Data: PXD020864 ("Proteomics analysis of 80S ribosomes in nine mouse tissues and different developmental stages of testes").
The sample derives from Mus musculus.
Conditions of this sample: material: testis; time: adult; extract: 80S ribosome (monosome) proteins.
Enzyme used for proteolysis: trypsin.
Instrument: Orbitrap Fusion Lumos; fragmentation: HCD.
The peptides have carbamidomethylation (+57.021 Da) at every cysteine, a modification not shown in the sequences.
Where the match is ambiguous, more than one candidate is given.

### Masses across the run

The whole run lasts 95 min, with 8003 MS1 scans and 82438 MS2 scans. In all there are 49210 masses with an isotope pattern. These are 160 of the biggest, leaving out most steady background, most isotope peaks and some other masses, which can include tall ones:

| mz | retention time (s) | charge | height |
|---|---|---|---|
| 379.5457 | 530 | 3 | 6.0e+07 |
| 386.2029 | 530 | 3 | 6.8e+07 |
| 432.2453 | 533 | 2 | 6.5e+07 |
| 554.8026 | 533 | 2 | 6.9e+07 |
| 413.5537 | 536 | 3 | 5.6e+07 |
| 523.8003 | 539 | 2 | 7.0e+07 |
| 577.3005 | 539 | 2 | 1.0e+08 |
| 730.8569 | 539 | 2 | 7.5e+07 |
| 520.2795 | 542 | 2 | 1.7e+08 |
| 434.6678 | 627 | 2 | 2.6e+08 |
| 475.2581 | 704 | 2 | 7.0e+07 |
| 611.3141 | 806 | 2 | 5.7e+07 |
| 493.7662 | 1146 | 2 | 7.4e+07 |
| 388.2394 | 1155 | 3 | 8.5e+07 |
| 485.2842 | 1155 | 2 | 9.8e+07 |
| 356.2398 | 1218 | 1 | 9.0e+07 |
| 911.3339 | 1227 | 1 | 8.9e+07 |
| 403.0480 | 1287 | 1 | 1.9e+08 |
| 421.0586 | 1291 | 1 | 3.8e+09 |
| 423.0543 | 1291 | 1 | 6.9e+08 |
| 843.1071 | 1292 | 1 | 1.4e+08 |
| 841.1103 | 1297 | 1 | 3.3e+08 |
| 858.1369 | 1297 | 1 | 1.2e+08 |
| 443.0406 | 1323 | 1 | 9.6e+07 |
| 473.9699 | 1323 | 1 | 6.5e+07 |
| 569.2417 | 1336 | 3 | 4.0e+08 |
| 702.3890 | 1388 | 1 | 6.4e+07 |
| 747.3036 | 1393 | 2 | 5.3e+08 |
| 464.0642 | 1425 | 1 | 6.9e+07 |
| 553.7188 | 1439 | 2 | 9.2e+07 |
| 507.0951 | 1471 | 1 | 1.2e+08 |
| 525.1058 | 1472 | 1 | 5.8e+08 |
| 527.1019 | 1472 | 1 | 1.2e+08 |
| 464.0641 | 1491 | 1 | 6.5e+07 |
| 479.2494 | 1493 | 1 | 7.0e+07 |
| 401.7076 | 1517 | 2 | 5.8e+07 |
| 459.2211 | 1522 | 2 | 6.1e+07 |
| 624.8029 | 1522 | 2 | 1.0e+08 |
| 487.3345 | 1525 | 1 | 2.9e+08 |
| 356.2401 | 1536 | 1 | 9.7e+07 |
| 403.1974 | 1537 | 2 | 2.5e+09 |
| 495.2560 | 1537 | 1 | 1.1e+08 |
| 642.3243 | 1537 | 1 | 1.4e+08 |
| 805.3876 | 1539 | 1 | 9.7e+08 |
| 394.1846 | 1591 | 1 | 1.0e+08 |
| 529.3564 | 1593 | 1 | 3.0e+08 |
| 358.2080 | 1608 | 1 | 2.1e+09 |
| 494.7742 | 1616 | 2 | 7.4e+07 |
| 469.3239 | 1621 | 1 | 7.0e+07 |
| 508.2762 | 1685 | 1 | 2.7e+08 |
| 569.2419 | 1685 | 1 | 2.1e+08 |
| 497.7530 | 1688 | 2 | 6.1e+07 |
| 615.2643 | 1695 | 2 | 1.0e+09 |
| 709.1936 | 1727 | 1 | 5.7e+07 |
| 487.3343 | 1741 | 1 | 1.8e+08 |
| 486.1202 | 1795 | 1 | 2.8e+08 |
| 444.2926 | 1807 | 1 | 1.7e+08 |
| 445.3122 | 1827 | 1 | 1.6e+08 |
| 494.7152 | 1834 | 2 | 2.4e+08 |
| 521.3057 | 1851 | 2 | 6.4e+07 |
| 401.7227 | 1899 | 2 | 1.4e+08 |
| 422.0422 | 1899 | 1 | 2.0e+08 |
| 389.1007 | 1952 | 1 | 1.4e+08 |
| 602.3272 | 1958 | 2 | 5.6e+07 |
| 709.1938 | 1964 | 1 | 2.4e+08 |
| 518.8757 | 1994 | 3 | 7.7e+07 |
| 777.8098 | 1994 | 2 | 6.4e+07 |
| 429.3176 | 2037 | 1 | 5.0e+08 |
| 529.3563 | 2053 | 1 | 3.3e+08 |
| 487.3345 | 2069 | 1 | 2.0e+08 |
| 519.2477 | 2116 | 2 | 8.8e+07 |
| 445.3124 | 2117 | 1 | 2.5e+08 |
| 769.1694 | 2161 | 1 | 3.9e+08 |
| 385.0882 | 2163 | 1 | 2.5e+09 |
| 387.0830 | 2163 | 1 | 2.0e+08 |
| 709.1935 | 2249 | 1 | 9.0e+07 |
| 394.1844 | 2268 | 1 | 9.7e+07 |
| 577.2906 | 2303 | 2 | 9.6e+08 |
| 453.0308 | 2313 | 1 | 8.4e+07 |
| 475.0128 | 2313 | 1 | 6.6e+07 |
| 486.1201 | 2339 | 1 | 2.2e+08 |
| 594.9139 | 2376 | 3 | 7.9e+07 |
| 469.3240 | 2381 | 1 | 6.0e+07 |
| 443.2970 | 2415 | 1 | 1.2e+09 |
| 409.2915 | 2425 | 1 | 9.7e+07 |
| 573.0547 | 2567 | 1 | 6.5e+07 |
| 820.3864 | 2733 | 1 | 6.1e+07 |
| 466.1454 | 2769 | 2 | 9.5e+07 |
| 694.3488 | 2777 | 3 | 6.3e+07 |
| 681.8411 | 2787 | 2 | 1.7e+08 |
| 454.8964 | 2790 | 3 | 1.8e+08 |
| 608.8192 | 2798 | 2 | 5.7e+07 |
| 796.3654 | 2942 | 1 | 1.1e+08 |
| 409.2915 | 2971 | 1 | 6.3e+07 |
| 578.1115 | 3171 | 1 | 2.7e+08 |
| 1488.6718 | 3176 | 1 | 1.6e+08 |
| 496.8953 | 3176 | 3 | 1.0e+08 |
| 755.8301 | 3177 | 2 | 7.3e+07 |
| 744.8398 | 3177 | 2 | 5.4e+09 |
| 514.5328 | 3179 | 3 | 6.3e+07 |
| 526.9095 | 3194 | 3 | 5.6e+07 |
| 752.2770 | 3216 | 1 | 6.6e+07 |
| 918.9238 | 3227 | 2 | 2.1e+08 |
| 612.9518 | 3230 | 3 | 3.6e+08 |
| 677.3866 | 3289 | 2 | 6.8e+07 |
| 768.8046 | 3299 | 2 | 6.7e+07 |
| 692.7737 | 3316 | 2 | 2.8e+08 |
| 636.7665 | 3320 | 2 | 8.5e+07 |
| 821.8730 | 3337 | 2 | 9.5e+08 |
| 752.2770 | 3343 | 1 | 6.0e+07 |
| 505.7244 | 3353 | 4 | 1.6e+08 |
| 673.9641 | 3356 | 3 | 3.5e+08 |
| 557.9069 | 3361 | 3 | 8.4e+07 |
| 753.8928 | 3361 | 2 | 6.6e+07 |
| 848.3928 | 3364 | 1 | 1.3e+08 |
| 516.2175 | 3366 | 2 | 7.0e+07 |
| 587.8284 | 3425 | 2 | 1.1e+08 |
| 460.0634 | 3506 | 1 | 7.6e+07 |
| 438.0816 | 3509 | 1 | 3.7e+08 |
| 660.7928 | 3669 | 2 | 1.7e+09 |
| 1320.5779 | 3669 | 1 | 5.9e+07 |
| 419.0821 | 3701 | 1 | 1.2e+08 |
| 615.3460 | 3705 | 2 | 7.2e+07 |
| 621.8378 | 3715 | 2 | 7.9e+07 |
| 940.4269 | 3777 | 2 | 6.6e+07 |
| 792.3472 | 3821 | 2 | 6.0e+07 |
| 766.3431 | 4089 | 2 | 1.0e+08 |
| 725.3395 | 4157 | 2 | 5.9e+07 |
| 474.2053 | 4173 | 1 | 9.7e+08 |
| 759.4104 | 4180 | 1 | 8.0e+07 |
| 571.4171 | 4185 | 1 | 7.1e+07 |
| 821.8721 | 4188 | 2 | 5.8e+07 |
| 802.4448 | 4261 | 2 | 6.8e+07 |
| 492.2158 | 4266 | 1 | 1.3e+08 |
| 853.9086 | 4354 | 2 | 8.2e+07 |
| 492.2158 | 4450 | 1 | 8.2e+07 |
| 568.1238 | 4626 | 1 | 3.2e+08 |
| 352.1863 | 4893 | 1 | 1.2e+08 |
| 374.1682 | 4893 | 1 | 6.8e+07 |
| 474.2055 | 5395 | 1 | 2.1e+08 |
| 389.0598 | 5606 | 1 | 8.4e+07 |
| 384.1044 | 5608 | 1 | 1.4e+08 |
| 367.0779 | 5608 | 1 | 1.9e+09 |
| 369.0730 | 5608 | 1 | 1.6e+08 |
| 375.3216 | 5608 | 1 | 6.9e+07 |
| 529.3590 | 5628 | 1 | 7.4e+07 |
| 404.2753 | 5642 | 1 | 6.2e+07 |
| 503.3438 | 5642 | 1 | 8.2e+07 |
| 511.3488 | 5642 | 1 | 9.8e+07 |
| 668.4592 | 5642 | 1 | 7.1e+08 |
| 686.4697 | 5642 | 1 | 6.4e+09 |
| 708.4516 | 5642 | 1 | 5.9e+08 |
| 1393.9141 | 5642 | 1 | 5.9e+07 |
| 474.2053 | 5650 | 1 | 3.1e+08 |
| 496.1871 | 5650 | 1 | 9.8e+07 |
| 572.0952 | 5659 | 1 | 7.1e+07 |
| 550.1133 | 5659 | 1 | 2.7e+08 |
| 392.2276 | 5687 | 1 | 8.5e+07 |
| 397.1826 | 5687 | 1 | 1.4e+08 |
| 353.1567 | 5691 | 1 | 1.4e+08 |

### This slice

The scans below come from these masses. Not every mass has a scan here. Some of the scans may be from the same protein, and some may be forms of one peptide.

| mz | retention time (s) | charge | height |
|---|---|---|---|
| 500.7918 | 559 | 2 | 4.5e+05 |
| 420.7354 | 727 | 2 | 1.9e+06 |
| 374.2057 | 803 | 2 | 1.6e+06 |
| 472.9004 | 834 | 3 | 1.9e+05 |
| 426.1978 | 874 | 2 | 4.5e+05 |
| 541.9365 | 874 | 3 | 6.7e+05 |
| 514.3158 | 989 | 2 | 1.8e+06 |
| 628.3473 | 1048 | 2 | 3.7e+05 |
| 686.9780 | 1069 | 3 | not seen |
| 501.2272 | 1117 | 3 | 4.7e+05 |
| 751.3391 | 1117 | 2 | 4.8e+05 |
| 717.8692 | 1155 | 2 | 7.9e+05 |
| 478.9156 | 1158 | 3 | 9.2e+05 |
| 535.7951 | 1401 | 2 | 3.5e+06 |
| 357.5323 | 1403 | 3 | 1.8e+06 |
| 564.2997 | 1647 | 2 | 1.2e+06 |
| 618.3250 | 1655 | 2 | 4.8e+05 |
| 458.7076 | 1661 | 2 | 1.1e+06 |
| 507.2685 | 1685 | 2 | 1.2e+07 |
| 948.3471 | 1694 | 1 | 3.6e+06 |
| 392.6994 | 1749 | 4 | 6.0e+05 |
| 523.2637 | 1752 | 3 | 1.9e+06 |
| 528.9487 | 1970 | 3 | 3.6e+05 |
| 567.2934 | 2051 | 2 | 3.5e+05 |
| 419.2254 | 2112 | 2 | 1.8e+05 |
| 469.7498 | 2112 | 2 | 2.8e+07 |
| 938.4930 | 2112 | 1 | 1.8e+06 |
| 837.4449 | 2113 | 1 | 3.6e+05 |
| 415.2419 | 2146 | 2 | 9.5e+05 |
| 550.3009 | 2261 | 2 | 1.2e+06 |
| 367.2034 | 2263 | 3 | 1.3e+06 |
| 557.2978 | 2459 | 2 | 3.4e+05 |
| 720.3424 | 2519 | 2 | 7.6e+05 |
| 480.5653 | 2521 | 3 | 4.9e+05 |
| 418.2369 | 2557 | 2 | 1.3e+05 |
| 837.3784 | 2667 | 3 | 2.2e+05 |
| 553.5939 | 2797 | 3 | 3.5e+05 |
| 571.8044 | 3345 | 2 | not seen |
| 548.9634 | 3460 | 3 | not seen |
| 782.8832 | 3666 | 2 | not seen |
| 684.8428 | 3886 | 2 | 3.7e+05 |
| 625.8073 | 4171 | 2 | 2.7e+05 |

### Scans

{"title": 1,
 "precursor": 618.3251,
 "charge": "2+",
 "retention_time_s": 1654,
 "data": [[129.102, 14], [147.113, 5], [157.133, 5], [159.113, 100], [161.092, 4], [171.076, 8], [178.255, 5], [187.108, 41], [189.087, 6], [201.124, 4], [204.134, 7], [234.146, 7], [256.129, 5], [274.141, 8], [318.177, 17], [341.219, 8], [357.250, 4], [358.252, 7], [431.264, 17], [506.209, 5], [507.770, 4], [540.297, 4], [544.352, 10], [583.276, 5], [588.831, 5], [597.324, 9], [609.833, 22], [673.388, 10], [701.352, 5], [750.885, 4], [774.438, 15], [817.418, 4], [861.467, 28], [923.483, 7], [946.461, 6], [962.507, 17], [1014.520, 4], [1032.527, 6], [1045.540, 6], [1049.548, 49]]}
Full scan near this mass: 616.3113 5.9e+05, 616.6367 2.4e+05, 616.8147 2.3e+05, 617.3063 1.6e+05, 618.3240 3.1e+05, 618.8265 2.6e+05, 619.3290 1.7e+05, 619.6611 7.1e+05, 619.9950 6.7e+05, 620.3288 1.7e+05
Assigned peaks:
ion	m/z
y1-H2O	129.102
y1	147.113
a2	159.113
int ST-CO	161.092
int ST-H2O	171.076
b2	187.108
int ST	189.087
y2	204.134
b3-H2O	256.129
b3	274.141
y3	318.177
int IIN	341.219
y4	431.264
y5	544.352
y6	673.388
y7	774.438
y8	861.467
y9	962.507
b10-H2O	1014.520
b10	1032.527
y10	1049.548
Ranked matches: {"SVSTSTEIINGK": 0.99}

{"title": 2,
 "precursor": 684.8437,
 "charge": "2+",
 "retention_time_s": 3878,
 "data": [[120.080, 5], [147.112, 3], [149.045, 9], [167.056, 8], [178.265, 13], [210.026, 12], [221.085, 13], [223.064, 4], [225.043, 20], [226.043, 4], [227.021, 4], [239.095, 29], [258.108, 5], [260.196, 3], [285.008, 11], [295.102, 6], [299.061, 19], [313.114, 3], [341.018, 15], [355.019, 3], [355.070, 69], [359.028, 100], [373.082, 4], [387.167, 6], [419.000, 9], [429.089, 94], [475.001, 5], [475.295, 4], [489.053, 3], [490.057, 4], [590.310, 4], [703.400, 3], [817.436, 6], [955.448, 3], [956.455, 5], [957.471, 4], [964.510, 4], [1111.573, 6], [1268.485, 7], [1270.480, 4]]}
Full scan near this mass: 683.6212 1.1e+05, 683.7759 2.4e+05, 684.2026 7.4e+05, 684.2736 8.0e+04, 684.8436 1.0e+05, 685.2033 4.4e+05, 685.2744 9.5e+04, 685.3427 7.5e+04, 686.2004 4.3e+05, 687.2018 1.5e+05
Assigned peaks:
ion	m/z
immonium F	120.080
y1	147.112
b2	258.108
y2	260.196
b3-H2O	387.167
y5	590.310
y6	703.400
y7	817.436
y8	964.510
y9	1111.573
Ranked matches: {"EQFFNLDTNIK": 0.90}

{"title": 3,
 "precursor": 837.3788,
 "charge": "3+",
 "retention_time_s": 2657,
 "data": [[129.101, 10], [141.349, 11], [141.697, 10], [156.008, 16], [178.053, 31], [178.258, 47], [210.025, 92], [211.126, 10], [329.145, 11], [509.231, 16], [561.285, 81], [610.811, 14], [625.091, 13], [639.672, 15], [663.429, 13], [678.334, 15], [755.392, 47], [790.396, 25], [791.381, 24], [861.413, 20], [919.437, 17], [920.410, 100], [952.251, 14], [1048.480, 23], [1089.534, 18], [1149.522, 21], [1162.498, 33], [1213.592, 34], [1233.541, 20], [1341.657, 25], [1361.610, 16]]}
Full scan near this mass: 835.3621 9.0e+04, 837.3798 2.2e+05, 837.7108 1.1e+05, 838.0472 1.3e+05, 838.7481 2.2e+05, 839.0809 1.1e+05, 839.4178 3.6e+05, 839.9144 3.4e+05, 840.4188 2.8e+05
Assigned peaks:
ion	m/z
y1-H2O	129.101
y5	561.285
y7	790.396
b7	861.413
y8	919.437
y9	1048.480
y10	1149.522
b10	1162.498
b11	1233.541
b12	1361.610
Ranked matches: {"KPFMLDEEGDAQTEETQPSETK": 0.90}

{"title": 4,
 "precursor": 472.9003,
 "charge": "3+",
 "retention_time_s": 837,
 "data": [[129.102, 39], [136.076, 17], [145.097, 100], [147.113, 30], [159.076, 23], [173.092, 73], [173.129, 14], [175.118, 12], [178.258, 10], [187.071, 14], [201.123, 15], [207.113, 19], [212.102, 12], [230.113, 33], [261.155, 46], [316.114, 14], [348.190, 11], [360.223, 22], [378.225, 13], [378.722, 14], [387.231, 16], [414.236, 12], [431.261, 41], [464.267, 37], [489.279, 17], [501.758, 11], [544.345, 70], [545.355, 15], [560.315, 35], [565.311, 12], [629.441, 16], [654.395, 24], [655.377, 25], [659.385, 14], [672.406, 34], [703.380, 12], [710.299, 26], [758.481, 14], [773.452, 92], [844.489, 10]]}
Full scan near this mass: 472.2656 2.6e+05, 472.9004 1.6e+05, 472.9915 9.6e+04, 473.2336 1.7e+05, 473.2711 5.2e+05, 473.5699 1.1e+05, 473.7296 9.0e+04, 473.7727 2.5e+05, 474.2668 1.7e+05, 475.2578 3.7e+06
Assigned peaks:
ion	m/z
y1	175.118
y4	489.279
y9(2+)	501.758
y5	560.315
y6	659.385
Ranked matches: {"EK[+43.0058]NPDMVAGEKR": 0.40, "other": 0.60}

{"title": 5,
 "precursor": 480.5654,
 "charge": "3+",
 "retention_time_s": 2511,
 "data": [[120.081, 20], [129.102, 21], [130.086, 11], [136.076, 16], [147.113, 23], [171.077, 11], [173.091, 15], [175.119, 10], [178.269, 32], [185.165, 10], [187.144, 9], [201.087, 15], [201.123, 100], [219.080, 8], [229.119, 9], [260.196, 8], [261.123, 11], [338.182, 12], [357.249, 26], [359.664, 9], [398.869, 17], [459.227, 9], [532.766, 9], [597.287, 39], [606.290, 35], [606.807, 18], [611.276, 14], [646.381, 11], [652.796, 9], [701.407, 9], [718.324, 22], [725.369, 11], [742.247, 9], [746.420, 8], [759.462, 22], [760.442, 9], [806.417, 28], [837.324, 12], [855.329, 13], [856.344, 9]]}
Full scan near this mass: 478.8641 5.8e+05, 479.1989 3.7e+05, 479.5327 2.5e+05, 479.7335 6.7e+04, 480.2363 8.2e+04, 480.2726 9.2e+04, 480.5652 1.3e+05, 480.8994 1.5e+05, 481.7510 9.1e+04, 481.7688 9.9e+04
Assigned peaks:
ion	m/z
y1-H2O	129.102
y1-NH3	130.086
y1	147.113
a2	201.123
b2	229.119
y2	260.196
y3	357.249
y9-H2O(2+)	532.766
y10-H2O(2+)	597.287
y10(2+)	606.290
y6	701.407
Ranked matches: {"DLEEDHACIPIK": 0.90}

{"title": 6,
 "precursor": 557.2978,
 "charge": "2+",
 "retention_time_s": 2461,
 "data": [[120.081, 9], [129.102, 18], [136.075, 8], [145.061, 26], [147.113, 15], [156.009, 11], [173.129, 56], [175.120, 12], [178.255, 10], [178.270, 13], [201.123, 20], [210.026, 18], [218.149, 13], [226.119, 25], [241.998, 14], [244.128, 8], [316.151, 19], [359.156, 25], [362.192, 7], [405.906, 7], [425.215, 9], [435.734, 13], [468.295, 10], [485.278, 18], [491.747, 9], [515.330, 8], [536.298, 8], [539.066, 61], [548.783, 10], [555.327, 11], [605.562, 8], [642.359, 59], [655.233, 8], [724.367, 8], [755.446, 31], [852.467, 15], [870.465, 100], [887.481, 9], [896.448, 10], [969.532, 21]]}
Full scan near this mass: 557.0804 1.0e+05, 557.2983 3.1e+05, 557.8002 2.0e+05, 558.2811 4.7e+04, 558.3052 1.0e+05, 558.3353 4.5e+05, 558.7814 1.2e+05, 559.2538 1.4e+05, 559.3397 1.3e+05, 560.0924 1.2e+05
Assigned peaks:
ion	m/z
y1-H2O	129.102
b1	145.061
y1	147.113
y2-NH3	201.123
y2	218.149
b2-H2O	226.119
b2	244.128
int DLS	316.151
b3	359.156
int LSSH	425.215
y8(2+)	435.734
y4	468.295
y9(2+)	485.278
precursor-NH3(2+)	548.783
y5	555.327
y6	642.359
y7	755.446
y8-H2O	852.467
y8	870.465
b8	896.448
y9	969.532
Ranked matches: {"[+43.0058]-TVDLSSHLAK": 0.85, "other": 0.15}

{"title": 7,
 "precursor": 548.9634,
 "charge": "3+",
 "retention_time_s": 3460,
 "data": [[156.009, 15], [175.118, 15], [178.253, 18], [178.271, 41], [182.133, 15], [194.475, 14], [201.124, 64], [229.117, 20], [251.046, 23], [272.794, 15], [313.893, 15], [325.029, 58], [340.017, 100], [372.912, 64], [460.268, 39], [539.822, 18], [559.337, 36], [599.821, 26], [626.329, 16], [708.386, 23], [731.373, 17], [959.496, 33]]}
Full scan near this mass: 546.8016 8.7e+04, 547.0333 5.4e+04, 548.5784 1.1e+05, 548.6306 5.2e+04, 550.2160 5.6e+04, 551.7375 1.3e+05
Assigned peaks:
ion	m/z
y1	175.118
a2	201.124
b2	229.117
y3	460.268
y4	559.337
y10-NH3(2+)	599.821
y12(2+)	708.386
y8	959.496
Ranked matches: {"DLTVQKADDVVWVR picked at isotope +1": 0.90}

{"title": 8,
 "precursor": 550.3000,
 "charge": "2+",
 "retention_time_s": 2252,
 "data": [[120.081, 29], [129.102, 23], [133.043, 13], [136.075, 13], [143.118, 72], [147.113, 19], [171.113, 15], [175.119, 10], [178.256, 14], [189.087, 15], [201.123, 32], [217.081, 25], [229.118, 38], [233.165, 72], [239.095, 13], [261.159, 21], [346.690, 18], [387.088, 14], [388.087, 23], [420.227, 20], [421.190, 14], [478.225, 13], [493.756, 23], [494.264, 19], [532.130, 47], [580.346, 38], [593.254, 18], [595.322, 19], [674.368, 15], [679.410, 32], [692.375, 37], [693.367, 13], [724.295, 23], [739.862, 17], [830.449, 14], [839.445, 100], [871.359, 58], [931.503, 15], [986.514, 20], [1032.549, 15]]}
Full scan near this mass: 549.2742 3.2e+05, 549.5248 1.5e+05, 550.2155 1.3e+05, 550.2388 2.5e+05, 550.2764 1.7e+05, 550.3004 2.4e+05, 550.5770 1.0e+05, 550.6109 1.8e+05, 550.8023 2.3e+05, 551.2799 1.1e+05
Assigned peaks:
ion	m/z
immonium F	120.081
y1-H2O	129.102
immonium C(cam)	133.043
y1	147.113
a2	233.165
b2	261.159
y7(2+)	420.227
b3	421.190
y8(2+)	493.756
y5	580.346
y6	679.410
y7	839.445
y8	986.514
Ranked matches: {"LFCVGFTKK": 0.99}
Likely also present: VEFMDDTSR, 2+, precursor 550.24. Ions: y1 175.119, b2 229.118, y4 478.225, y5 593.254, y6 724.295, y7 871.359

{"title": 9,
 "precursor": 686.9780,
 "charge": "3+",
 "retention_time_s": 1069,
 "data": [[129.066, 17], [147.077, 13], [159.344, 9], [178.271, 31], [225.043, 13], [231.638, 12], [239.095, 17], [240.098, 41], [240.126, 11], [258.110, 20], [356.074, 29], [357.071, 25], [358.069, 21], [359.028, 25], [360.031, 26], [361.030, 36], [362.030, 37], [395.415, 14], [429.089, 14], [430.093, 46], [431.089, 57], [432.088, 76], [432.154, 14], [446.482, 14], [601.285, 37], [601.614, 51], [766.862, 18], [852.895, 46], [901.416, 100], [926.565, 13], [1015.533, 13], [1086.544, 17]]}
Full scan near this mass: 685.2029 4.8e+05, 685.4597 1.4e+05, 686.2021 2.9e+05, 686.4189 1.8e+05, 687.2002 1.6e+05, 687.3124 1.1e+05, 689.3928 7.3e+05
Assigned peaks:
ion	m/z
b2-H2O	240.098
b2	258.110
y14(2+)	766.862
y16(2+)	852.895
y17(2+)	901.416
y9	1015.533
y10	1086.544
Ranked matches: {"EQPGDDTTEAPQREAEGTK": 0.90}

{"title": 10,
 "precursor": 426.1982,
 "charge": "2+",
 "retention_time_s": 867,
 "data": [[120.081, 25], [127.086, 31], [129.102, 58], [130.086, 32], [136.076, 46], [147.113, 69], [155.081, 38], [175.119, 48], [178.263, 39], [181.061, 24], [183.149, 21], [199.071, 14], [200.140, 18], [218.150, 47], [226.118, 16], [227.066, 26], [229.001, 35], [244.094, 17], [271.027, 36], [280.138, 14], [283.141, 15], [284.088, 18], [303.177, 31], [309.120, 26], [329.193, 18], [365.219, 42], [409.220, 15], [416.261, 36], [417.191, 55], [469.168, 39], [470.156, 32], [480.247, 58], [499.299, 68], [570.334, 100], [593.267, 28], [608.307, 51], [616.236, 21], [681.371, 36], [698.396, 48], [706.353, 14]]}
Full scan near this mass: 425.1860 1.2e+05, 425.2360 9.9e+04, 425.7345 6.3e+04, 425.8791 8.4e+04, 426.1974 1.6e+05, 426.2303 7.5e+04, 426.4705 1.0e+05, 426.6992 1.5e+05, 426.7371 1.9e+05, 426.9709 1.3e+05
Assigned peaks:
ion	m/z
immonium F	120.081
y1-H2O	129.102
y1-NH3	130.086
y1	147.113
y2-H2O	200.140
y2	218.150
b2-NH3	227.066
b2	244.094
b3-NH3	284.088
y3	365.219
precursor-H2O(2+)	417.191
b5-H2O	469.168
b5-NH3	470.156
y4	480.247
y6	608.307
b6-H2O	616.236
Ranked matches: {"QDGADFAK": 0.99}

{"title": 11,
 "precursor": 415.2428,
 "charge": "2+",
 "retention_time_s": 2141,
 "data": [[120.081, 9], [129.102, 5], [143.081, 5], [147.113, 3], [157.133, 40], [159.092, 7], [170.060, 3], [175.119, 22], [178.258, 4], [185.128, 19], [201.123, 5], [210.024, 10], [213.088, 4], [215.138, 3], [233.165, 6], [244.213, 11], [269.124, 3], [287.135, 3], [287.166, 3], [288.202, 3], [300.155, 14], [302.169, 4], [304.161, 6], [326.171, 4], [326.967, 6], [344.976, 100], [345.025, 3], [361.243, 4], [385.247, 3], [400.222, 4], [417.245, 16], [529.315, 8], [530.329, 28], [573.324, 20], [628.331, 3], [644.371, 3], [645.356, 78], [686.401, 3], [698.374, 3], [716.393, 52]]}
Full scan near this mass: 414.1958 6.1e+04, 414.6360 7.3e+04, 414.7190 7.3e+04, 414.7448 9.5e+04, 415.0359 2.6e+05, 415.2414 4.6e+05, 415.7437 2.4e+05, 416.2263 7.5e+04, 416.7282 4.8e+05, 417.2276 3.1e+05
Assigned peaks:
ion	m/z
a2	157.133
y1	175.119
b2	185.128
y2-NH3	287.135
b3	300.155
y2	304.161
y3-NH3	400.222
y3	417.245
y4	530.329
y5-NH3	628.331
y5	645.356
y6	716.393
Ranked matches: {"LADLIER": 0.95}

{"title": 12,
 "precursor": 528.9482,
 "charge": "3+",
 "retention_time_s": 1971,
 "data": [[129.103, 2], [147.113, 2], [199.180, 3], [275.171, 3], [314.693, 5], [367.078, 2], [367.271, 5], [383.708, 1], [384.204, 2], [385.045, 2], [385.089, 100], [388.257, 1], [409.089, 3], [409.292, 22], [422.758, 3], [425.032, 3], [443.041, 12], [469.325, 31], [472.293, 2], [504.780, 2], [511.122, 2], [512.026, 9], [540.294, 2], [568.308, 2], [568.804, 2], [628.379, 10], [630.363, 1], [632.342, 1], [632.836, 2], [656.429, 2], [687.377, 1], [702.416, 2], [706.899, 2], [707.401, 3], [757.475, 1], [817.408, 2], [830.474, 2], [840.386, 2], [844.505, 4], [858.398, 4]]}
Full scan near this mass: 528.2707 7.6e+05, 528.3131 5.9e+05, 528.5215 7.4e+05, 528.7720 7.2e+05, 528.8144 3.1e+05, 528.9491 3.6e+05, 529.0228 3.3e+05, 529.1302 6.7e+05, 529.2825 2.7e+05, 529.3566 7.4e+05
Assigned peaks: nothing assigned
Ranked matches: no confident match

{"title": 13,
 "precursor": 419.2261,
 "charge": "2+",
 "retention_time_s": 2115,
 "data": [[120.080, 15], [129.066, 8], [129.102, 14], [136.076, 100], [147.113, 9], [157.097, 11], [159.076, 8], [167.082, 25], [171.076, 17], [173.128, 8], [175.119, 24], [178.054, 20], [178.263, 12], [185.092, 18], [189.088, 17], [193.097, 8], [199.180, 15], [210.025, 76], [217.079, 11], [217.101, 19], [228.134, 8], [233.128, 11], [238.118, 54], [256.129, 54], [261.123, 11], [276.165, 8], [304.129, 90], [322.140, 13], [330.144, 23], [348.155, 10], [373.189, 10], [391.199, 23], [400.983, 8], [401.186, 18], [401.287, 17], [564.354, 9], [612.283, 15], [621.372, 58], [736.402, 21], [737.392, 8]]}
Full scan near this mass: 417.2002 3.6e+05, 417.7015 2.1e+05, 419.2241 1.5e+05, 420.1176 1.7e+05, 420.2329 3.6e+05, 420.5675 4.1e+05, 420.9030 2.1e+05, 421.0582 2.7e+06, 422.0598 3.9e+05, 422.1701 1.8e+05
Assigned peaks:
ion	m/z
immonium Y	136.076
y1	175.119
a2	189.088
b2	217.079
y3	401.287
y4	564.354
y5	621.372
y6	736.402
Ranked matches: {"TDGYLLR": 0.98}

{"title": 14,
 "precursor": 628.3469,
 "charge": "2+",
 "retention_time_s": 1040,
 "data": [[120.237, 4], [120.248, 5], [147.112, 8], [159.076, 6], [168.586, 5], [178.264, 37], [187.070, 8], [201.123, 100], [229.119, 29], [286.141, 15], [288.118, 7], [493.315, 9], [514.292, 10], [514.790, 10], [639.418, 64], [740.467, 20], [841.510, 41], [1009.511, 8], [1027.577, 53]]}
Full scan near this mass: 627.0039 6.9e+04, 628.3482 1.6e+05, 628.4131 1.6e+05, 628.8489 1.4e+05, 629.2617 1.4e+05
Assigned peaks:
ion	m/z
y1	147.112
int GE-CO	159.076
int GE	187.070
a2	201.123
b2	229.119
b3	286.141
int GET	288.118
int PPVAK	493.315
y10(2+)	514.292
y10(2+)+i	514.790
y6	639.418
y7	740.467
y8	841.510
y10	1027.577
Ranked matches: {"DIGETTPPVAKK": 0.99}

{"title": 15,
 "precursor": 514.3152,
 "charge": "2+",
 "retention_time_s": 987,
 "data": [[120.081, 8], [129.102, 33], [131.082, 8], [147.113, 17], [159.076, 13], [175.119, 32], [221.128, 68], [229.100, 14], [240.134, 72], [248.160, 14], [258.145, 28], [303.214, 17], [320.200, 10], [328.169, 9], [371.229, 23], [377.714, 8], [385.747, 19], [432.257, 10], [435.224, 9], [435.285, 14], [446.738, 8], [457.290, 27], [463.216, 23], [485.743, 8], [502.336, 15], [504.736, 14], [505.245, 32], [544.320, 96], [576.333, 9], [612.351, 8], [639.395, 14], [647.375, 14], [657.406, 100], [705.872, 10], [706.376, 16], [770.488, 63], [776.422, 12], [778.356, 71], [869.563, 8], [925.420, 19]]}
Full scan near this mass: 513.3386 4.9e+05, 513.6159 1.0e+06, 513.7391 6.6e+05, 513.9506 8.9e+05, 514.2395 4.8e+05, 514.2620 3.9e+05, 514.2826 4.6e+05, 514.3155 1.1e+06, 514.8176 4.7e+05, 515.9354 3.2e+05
Assigned peaks:
ion	m/z
y1-H2O	129.102
a2	131.082
y1	147.113
b2	159.076
b3-H2O	240.134
b3	258.145
y2	303.214
y6-H2O(2+)	320.200
b4	371.229
y7(2+)	385.747
b9-H2O(2+)	432.257
y8(2+)	435.285
y4	457.290
y5	544.320
y6-H2O	639.395
y6	657.406
y7	770.488
y8	869.563
Ranked matches: {"GTVLLSGPRK": 0.99}

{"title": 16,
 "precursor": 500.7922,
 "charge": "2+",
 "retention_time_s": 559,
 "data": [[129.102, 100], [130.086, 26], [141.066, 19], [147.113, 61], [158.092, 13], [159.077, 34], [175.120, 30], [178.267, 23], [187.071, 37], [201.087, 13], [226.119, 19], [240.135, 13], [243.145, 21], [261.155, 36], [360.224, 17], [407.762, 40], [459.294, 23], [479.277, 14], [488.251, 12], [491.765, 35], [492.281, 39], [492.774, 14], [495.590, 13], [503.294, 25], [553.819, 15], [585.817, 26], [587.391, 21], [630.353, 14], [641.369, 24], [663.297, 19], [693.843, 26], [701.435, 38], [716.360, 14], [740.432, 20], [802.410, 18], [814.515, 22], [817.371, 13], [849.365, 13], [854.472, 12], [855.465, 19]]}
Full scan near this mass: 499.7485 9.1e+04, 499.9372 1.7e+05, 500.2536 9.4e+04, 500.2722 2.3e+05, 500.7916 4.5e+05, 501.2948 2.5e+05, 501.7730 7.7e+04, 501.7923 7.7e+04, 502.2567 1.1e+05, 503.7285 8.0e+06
Assigned peaks:
ion	m/z
y1-H2O	129.102
y1-NH3	130.086
y1	147.113
a2	159.077
b2	187.071
y2-H2O	243.145
y2	261.155
y3	360.224
y7(2+)	407.762
y4	459.294
precursor-NH3(2+)	492.281
y5	587.391
y6	701.435
b7	740.432
y7	814.515
b8	854.472
Ranked matches: {"GEINKVVNK": 0.99}

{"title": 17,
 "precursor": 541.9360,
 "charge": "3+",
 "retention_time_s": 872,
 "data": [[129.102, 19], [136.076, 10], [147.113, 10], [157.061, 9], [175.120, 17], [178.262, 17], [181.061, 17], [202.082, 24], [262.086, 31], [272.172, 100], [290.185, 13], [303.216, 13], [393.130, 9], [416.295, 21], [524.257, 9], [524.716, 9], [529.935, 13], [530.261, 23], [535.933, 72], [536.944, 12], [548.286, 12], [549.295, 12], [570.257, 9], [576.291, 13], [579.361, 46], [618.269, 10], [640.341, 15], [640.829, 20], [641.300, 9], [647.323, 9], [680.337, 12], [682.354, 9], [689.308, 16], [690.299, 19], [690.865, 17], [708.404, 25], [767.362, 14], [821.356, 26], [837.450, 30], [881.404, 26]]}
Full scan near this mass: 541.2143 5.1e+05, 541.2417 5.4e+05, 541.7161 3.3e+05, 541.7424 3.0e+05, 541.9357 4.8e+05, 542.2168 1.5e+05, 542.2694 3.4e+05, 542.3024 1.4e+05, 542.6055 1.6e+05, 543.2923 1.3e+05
Assigned peaks:
ion	m/z
immonium Y	136.076
y1	175.120
y4(2+)	290.185
y2	303.216
y3	416.295
precursor-H2O(3+)	535.933
b5-H2O	570.257
y9(2+)	576.291
y4	579.361
y10(2+)	640.341
b6-H2O	641.300
y11-NH3(2+)	682.354
y11(2+)	690.865
y5	708.404
y6	837.450
Ranked matches: {"ENTKDAQEEYIKR": 0.99}

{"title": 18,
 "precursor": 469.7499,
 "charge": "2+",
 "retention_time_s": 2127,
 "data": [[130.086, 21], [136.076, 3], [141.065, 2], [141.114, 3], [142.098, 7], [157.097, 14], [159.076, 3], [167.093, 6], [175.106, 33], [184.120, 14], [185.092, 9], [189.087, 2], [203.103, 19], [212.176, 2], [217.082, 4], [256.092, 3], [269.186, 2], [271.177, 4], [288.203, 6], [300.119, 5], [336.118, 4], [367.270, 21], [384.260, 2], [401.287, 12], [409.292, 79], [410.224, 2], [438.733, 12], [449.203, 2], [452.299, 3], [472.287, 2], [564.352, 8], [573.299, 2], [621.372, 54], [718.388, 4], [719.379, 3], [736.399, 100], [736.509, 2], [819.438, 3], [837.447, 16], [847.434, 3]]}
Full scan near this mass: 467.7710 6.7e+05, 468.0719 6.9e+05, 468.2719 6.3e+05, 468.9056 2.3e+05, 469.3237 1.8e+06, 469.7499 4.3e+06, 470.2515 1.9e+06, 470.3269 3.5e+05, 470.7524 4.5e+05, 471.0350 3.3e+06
Compared with scan 13, the neutral mass is about 101.05 Da heavier. The two peak together, so the shorter may have broken off the longer in the ion source. Shared peaks include scan 13's y3, y4, y5 and y6.
Assigned peaks:
ion	m/z
immonium Y	136.076
a2	175.106
b2-H2O	185.092
int TD-CO	189.087
b2	203.103
int TD	217.082
y2-NH3	271.177
y2	288.203
b3-H2O	300.119
int DGY	336.118
y3-NH3	384.260
y3	401.287
y7-H2O(2+)	410.224
int DGYL	449.203
y4	564.352
y5	621.372
y6-H2O	718.388
y6-NH3	719.379
y6	736.399
y7-H2O	819.438
y7	837.447
Ranked matches: {"TTDGYLLR": 0.99}

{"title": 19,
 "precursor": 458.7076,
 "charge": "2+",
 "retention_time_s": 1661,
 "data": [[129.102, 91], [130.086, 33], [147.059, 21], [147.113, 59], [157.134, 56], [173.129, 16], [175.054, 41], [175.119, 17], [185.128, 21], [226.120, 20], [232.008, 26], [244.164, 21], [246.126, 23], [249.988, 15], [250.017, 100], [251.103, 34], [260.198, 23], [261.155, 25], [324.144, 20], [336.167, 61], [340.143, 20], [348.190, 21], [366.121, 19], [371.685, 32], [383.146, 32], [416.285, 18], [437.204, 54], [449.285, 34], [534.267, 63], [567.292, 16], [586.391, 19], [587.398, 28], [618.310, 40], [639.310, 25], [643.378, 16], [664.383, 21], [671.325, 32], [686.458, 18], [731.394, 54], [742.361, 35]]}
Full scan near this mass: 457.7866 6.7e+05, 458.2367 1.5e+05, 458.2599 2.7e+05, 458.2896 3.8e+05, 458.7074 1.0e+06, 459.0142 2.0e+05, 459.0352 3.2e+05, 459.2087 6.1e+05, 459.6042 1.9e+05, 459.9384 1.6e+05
Assigned peaks:
ion	m/z
y1-H2O	129.102
y1-NH3	130.086
a1	147.059
y1	147.113
b1	175.054
y2	261.155
y5(2+)	336.167
y3	348.190
y6(2+)	371.685
b3	383.146
y4	534.267
y5	671.325
y6	742.361
Ranked matches: {"[+43.0058]-MAHWSNK": 0.90}

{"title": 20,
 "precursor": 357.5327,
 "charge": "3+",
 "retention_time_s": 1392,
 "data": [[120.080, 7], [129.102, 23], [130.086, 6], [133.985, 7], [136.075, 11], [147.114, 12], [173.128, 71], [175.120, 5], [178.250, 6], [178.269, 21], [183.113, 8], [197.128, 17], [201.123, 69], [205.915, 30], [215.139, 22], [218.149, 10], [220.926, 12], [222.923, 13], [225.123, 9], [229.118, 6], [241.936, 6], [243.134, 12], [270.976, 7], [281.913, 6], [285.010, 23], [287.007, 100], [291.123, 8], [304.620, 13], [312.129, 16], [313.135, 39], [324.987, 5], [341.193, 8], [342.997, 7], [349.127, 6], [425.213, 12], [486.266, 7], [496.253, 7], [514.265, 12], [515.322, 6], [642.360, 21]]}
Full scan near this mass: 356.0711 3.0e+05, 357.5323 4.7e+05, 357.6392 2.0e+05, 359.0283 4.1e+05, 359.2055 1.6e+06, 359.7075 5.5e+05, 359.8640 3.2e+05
Against scan 6, the neutral mass is about 43.00 Da lighter. The peaks in common include that scan's y1, y2 and y6. Moved by the same mass: that scan's b2 to 201.123.
Assigned peaks:
ion	m/z
y1-H2O	129.102
y1-NH3	130.086
y1	147.114
a2	173.128
b2-H2O	183.113
b2	201.123
y2	218.149
int SSH	312.129
int LSSH	425.213
y6	642.360
Ranked matches: {"TVDLSSHLAK": 0.90}

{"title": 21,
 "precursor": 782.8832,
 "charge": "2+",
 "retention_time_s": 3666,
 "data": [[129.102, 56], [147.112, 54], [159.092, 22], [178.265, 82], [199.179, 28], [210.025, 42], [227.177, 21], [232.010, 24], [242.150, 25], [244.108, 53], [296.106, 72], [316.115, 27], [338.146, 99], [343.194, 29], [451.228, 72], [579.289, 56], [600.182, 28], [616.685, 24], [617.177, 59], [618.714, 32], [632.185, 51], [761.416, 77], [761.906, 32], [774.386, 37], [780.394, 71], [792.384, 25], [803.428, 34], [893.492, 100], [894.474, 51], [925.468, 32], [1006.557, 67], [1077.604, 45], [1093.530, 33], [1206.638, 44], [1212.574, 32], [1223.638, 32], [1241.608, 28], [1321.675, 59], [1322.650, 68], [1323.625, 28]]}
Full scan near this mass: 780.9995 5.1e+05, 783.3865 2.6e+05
Assigned peaks:
ion	m/z
y1-H2O	129.102
y1	147.112
immonium W	159.092
b2	244.108
int DEA	316.115
precursor-NH3(2+)	774.386
y7	780.394
y8	893.492
y9	1006.557
y10	1077.604
y11	1206.638
y12	1321.675
Ranked matches: {"GWDEALLTMSKGEK": 0.99}

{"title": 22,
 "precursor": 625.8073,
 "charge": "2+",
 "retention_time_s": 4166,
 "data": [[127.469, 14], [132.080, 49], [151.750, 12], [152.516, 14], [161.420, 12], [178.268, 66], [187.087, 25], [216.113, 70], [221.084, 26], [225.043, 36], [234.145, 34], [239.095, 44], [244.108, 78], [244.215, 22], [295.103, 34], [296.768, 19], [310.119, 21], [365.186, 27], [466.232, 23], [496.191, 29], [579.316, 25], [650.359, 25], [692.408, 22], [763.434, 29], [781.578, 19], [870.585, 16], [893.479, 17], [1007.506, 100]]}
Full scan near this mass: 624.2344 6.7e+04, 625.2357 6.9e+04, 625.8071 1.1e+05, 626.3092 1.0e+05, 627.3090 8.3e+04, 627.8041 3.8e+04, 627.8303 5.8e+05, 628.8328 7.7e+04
Compared with scan 21, this peptide measures about 314.15 Da lighter. The peaks in common include that scan's b2. Shifted by that mass: scan 21's y7 to 466.232 (y4 here), y12 to 1007.506 (y9 here).
Assigned peaks:
ion	m/z
a2	216.113
y2	234.145
b2	244.108
y3	365.186
y4	466.232
y5	579.316
y7	763.434
y9	1007.506
Ranked matches: {"GWDEALLTMSK": 0.99}

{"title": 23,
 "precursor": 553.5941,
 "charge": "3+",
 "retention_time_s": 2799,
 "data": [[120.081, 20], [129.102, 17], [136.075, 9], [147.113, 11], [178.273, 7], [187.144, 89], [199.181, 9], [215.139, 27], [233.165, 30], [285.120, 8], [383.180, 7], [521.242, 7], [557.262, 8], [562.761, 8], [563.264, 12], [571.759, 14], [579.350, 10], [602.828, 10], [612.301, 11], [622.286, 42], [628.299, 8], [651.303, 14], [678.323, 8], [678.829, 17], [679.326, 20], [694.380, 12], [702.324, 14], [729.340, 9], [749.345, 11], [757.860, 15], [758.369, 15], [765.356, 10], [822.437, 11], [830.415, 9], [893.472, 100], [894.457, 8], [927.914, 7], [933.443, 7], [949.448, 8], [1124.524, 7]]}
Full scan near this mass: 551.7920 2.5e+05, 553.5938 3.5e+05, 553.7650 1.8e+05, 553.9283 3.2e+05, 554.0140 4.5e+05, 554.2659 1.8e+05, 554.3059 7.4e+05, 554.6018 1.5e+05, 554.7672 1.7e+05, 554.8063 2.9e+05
Assigned peaks:
ion	m/z
immonium F	120.081
b3-H2O	285.120
y6(2+)	383.180
y8(2+)	521.242
y4	557.262
y9-H2O(2+)	562.761
y9(2+)	571.759
y10(2+)	622.286
y5	628.299
y11(2+)	678.829
y11(2+)+i	679.326
y12(2+)	729.340
y13-NH3(2+)	749.345
y13(2+)	757.860
y13(2+)+i	758.369
y6	765.356
Ranked matches: {"[+43.0058]-TGTITTFEHAHNMR": 0.85, "other": 0.15}

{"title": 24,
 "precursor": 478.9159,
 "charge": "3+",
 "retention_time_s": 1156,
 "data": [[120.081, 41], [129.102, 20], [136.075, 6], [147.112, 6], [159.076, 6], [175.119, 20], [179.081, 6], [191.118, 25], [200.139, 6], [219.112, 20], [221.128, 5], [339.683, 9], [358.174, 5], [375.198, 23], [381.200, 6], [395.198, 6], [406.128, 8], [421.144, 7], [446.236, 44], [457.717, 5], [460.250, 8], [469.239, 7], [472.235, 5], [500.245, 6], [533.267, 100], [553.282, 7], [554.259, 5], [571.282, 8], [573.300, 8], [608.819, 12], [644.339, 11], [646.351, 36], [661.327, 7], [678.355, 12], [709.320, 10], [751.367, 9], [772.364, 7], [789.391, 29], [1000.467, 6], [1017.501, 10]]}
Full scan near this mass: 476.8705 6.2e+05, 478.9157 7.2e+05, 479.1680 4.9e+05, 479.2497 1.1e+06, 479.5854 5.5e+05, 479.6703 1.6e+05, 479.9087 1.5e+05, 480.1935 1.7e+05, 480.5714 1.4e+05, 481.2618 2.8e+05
Assigned peaks:
ion	m/z
immonium F	120.081
int SA	159.076
y1	175.119
a2	191.118
int AK	200.139
b2	219.112
y3-NH3	358.174
y3	375.198
b8(2+)	395.198
y4	446.236
y10-H2O(2+)	500.245
y5	533.267
y11(2+)	573.300
y12(2+)	608.819
y13(2+)	644.339
y6	646.351
b7	661.327
b8-NH3	772.364
b8	789.391
y10-NH3	1000.467
y10	1017.501
Ranked matches: {"FAAKGEGQLSAAER": 0.99}

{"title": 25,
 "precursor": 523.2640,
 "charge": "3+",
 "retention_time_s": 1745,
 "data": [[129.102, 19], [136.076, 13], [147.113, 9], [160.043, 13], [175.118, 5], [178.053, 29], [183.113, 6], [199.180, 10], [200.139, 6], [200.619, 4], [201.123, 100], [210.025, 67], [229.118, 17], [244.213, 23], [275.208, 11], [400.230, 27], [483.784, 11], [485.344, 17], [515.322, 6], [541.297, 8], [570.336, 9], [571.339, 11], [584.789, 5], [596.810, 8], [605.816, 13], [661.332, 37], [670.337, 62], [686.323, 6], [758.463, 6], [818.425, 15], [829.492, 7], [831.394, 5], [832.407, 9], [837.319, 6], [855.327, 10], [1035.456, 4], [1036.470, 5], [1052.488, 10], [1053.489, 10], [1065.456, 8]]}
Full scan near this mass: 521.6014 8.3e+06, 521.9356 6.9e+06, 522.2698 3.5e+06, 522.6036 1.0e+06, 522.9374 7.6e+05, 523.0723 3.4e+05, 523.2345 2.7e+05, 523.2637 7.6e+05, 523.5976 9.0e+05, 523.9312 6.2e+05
Against scan 5, this peptide measures about 128.10 Da heavier. The peaks in common include scan 5's b2 and y1. Shifted by that mass, divided by the ion's charge: scan 5's y3 to 485.344 (y4 here), y6 to 829.492 (y7 here), y10(2+) to 670.337 (y11(2+) here).
Assigned peaks:
ion	m/z
y1-H2O	129.102
y1	147.113
a2	201.123
b2	229.118
y2	275.208
y8(2+)	483.784
y4	485.344
y9(2+)	541.297
y10-H2O(2+)	596.810
y10(2+)	605.816
y11-H2O(2+)	661.332
y11(2+)	670.337
y6	758.463
y7	829.492
Ranked matches: {"DLEEDHACIPIKK": 0.99}

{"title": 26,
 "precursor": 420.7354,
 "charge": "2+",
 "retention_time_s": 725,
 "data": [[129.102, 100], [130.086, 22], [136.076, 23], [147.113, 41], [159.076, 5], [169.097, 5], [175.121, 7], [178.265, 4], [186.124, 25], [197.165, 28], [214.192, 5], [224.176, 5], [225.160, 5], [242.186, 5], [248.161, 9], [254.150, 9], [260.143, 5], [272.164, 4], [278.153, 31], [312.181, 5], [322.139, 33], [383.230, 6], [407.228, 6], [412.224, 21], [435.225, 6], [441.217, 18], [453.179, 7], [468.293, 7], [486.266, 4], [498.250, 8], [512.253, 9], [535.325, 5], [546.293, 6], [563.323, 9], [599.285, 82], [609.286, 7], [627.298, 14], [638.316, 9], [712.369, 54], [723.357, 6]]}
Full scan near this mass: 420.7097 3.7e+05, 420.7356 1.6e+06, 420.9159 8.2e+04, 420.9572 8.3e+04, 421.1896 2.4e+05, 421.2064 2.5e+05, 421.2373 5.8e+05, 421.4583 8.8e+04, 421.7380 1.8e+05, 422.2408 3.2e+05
Assigned peaks:
ion	m/z
y1-H2O	129.102
y1-NH3	130.086
immonium Y	136.076
y1	147.113
int SA	159.076
a2	214.192
b2-H2O	224.176
b2-NH3	225.160
b2	242.186
y2-H2O	260.143
y2	278.153
int SAY	322.139
b4-NH3	383.230
precursor-NH3(2+)	412.224
int ISAY	435.225
y3	441.217
int SAYM	453.179
y4	512.253
a5	535.325
b5-NH3	546.293
b5	563.323
y5	599.285
y6	712.369
Ranked matches: {"KISAYMK": 0.99}

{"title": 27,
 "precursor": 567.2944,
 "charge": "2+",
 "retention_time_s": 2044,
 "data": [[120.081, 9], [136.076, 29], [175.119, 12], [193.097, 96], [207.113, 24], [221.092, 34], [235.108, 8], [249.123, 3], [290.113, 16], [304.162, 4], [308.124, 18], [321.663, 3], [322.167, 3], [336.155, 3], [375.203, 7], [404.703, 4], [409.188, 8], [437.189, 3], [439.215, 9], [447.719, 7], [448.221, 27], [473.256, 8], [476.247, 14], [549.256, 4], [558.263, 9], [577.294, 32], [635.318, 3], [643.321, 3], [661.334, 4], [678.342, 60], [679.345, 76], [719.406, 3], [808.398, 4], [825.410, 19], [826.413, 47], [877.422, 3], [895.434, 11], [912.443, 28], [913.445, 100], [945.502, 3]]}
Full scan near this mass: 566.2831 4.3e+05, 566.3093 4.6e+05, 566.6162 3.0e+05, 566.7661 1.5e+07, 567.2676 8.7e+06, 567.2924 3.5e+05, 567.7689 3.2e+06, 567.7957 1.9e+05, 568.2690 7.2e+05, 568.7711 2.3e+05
Assigned peaks:
ion	m/z
immonium F	120.081
y8(2+)	473.256
y6	719.406
y8	945.502
Ranked matches: {"TSPEFSQPLK": 0.60, "other": 0.40}
Likely also present: GYSFTTTAER, 2+, precursor 566.77. Ions: y1 175.119, b2 221.092, y2 304.162, b3 308.124, y4 476.247, y5 577.294, y6 678.342, y7 825.410, y8 912.443

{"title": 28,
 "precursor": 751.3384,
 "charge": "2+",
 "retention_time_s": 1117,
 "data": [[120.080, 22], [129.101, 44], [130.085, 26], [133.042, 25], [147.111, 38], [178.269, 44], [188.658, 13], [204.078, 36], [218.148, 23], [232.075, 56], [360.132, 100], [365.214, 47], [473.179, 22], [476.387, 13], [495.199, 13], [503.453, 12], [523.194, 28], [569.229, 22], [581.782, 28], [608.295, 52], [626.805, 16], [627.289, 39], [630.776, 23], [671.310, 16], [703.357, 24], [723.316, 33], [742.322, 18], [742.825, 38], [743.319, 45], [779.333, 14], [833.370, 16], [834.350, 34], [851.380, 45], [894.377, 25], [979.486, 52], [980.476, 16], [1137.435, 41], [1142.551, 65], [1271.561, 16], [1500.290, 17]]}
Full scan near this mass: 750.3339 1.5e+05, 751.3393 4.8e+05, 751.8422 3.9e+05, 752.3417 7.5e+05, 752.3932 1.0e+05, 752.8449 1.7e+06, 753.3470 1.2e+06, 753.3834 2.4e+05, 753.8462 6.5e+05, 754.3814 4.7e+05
Compared with scan 10, this peptide measures about 650.28 Da heavier. Shared peaks include that scan's y1, y2, y3 and y6. Shifted by that mass: that scan's b2 to 894.377 (b7 here).
Assigned peaks:
ion	m/z
immonium F	120.080
y1-H2O	129.101
y1-NH3	130.085
a1	133.042
y1	147.111
a2	204.078
y2	218.148
b2	232.075
b3	360.132
y3	365.214
a4	495.199
b4	523.194
b10(2+)	569.229
y6	608.295
y11-H2O(2+)	626.805
y11-NH3(2+)	627.289
y12(2+)	671.310
y7	723.316
precursor-H2O(2+)	742.322
precursor-NH3(2+)	742.825
b6	779.333
y8-H2O	833.370
y8-NH3	834.350
y8	851.380
b7	894.377
y9	979.486
b10	1137.435
y10	1142.551
Ranked matches: {"CAQYKQDGADFAK": 0.99}

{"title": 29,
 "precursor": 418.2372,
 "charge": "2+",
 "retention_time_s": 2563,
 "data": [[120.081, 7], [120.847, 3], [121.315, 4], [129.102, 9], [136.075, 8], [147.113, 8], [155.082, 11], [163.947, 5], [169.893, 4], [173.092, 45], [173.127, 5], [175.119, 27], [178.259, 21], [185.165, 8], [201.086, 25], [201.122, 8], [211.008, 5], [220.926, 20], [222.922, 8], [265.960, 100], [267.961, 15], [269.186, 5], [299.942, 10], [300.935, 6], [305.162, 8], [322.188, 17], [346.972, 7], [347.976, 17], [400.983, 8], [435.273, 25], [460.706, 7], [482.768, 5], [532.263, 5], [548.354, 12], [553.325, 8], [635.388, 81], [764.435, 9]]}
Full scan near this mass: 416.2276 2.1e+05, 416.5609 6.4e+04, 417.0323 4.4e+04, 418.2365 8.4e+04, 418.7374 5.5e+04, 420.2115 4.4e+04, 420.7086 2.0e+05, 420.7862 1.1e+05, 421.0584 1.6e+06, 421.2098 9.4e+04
Assigned peaks:
ion	m/z
immonium F	120.081
a2	173.092
int SL-CO	173.127
y1	175.119
b2	201.086
int SL	201.122
y2-NH3	305.162
y2	322.188
y3	435.273
y4	548.354
y5	635.388
y6	764.435
Ranked matches: {"AESLIFR": 0.99}

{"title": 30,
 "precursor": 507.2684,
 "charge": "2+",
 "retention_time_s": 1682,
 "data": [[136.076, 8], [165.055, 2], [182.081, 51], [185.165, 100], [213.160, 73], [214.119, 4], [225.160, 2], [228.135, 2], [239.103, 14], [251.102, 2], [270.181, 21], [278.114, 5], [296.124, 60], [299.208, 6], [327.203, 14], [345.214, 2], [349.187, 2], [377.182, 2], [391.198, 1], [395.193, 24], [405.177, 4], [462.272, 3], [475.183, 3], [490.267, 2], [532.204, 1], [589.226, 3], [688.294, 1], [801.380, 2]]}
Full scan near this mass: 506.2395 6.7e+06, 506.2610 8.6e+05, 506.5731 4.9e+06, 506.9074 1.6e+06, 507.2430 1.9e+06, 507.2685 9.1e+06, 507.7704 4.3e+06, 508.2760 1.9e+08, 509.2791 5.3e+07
Assigned peaks: nothing assigned
Ranked matches: no reliable match

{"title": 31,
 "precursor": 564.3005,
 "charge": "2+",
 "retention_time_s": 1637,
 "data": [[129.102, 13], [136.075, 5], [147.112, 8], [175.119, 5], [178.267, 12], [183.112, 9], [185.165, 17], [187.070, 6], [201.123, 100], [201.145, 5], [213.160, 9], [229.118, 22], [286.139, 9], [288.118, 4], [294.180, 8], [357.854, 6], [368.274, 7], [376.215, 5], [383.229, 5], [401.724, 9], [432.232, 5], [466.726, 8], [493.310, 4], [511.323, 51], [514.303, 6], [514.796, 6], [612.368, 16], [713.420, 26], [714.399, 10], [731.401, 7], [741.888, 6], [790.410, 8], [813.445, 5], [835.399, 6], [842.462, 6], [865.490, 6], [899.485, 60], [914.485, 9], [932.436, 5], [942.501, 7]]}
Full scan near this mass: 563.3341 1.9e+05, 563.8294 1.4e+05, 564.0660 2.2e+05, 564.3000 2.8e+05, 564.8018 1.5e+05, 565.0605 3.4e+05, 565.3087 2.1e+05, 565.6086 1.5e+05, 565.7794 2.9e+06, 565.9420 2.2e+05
Against scan 14, the neutral mass is about 128.09 Da lighter. Shared peaks include that scan's b2, b3 and y1. Moved by the same mass: scan 14's y6 to 511.323 (y5 here), y7 to 612.368 (y6 here), y8 to 713.420 (y7 here), y10 to 899.485 (y9 here).
Assigned peaks:
ion	m/z
y1-H2O	129.102
y1	147.112
int GE	187.070
a2	201.123
b2	229.118
b3	286.139
int GET	288.118
int PPV	294.180
y5	511.323
y6	612.368
y7	713.420
y8	842.462
y9	899.485
Ranked matches: {"DIGETTPPVAK": 0.99}

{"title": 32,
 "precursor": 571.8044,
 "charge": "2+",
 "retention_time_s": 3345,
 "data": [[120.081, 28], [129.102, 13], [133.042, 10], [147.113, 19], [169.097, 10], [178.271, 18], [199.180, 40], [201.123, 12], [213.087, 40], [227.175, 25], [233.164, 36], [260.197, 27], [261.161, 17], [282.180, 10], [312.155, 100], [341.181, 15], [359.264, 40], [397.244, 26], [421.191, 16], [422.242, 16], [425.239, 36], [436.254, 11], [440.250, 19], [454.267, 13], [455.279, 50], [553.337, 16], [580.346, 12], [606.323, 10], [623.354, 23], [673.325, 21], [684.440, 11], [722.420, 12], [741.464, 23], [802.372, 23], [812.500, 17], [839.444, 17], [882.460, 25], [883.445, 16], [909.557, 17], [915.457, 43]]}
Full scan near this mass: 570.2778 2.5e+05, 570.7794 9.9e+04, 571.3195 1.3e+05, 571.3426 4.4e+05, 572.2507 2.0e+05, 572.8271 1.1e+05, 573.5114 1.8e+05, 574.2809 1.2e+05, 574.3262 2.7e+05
Compared with scan 8, this peptide measures about 43.01 Da heavier. The peaks in common include that scan's b2, b3 and y1. Moved by the same mass: scan 8's y5 to 623.354, y6 to 722.420, y7 to 882.460.
Assigned peaks:
ion	m/z
immonium F	120.081
y1-H2O	129.102
immonium C(cam)	133.042
y1	147.113
a2	233.164
b2	261.161
b3	421.191
y5-NH3	606.323
y5	623.354
y6	722.420
y7	882.460
Ranked matches: {"LFCVGFTK[+43.0058]K": 0.90}

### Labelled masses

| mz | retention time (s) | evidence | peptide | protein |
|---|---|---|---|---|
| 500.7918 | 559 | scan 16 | GEINKVVNK | Ruvbl1 |
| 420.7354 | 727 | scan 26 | KISAYMK | Gstm1 (or a close relative) |
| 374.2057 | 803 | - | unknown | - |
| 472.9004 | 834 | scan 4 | EK[+43.0058]NPDMVAGEKR (only a guess) | Eif2s2, if the peptide is right |
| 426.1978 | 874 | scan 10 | QDGADFAK | a variant or close relative of Aldoa |
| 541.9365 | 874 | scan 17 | ENTKDAQEEYIKR | a variant or close relative of Aldoa |
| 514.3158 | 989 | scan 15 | GTVLLSGPRK | Rpl18 |
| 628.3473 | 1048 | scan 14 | DIGETTPPVAKK | Tsga8 |
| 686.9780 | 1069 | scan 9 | EQPGDDTTEAPQREAEGTK | Os9 |
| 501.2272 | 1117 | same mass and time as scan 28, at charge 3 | CAQYKQDGADFAK | a variant or close relative of Aldoa |
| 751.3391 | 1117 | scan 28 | CAQYKQDGADFAK | a variant or close relative of Aldoa |
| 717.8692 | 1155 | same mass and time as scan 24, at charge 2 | FAAKGEGQLSAAER | Eef2 |
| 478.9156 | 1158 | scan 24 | FAAKGEGQLSAAER | Eef2 |
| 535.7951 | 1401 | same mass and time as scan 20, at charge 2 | TVDLSSHLAK | Rpn1 |
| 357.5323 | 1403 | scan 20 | TVDLSSHLAK | Rpn1 |
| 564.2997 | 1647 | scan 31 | DIGETTPPVAK | Tsga8 |
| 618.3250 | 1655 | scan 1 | SVSTSTEIINGK | Dnajb3 |
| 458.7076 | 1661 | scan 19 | [+43.0058]-MAHWSNK | Gstm1 |
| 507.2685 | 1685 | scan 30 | unknown | - |
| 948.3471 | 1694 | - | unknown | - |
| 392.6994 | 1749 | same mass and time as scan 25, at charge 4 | DLEEDHACIPIKK | Eef2 |
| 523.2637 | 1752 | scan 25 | DLEEDHACIPIKK | Eef2 |
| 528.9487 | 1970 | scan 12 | unknown | - |
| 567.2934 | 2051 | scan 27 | TSPEFSQPLK (uncertain) | Tmx1, if the peptide is right |
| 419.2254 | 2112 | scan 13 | TDGYLLR | Rps3a |
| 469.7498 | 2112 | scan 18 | TTDGYLLR | Rps3a |
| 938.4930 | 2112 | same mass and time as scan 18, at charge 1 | TTDGYLLR | Rps3a |
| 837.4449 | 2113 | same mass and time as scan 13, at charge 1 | TDGYLLR | Rps3a |
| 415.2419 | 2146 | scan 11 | LADLIER | Aldh2 (or a close relative) |
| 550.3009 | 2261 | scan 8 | LFCVGFTKK | Rps3a |
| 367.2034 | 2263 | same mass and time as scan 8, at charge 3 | LFCVGFTKK | Rps3a |
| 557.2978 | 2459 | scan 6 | [+43.0058]-TVDLSSHLAK | Rpn1 |
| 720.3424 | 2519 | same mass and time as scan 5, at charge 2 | DLEEDHACIPIK | Eef2 |
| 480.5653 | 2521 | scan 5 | DLEEDHACIPIK | Eef2 |
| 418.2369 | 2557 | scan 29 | AESLIFR | Mtap |
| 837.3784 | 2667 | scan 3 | KPFMLDEEGDAQTEETQPSETK | Eif2s2 |
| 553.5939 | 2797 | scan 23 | [+43.0058]-TGTITTFEHAHNMR | Eef2 |
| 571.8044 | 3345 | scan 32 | LFCVGFTK[+43.0058]K | Rps3a |
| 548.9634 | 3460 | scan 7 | DLTVQKADDVVWVR picked at isotope +1 | Dars1 |
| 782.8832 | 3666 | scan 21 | GWDEALLTMSKGEK | Fkbp3 |
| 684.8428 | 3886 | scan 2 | EQFFNLDTNIK | Hsd3b6 |
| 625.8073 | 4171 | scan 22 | GWDEALLTMSK | Fkbp3 |

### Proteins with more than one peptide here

- Scans 5, 23, 24 and 25: 4 peptides of Elongation factor 2 (Eef2, P58252). These scans cover residues 236-249, 482-495 and 560-572 of its 858 residues.
- Scans 8, 13, 18 and 32: 3 peptides of Small ribosomal subunit protein eS1 (Rps3a, P97351). These scans cover residues 129-145 of its 264 residues.
- Scans 10, 17 and 28: 3 peptides of Fructose-bisphosphate aldolase A (Aldoa, P05064) or of its close relatives.
- Scans 14 and 31: 2 peptides of Testis-specific gene A8 protein (Tsga8, Q9JJL0). These scans cover residues 57-68 of its 238 residues.
- Scans 19 and 26: 2 peptides of Glutathione S-transferase Mu 1 (Gstm1, P10649). These scans cover residues 193-199 and 212-218 of its 218 residues. 1 of the peptides could also come from a close relative.
- Scans 21 and 22: 2 peptides of Peptidyl-prolyl cis-trans isomerase FKBP3 (Fkbp3, Q62446). These scans cover residues 174-187 of its 224 residues.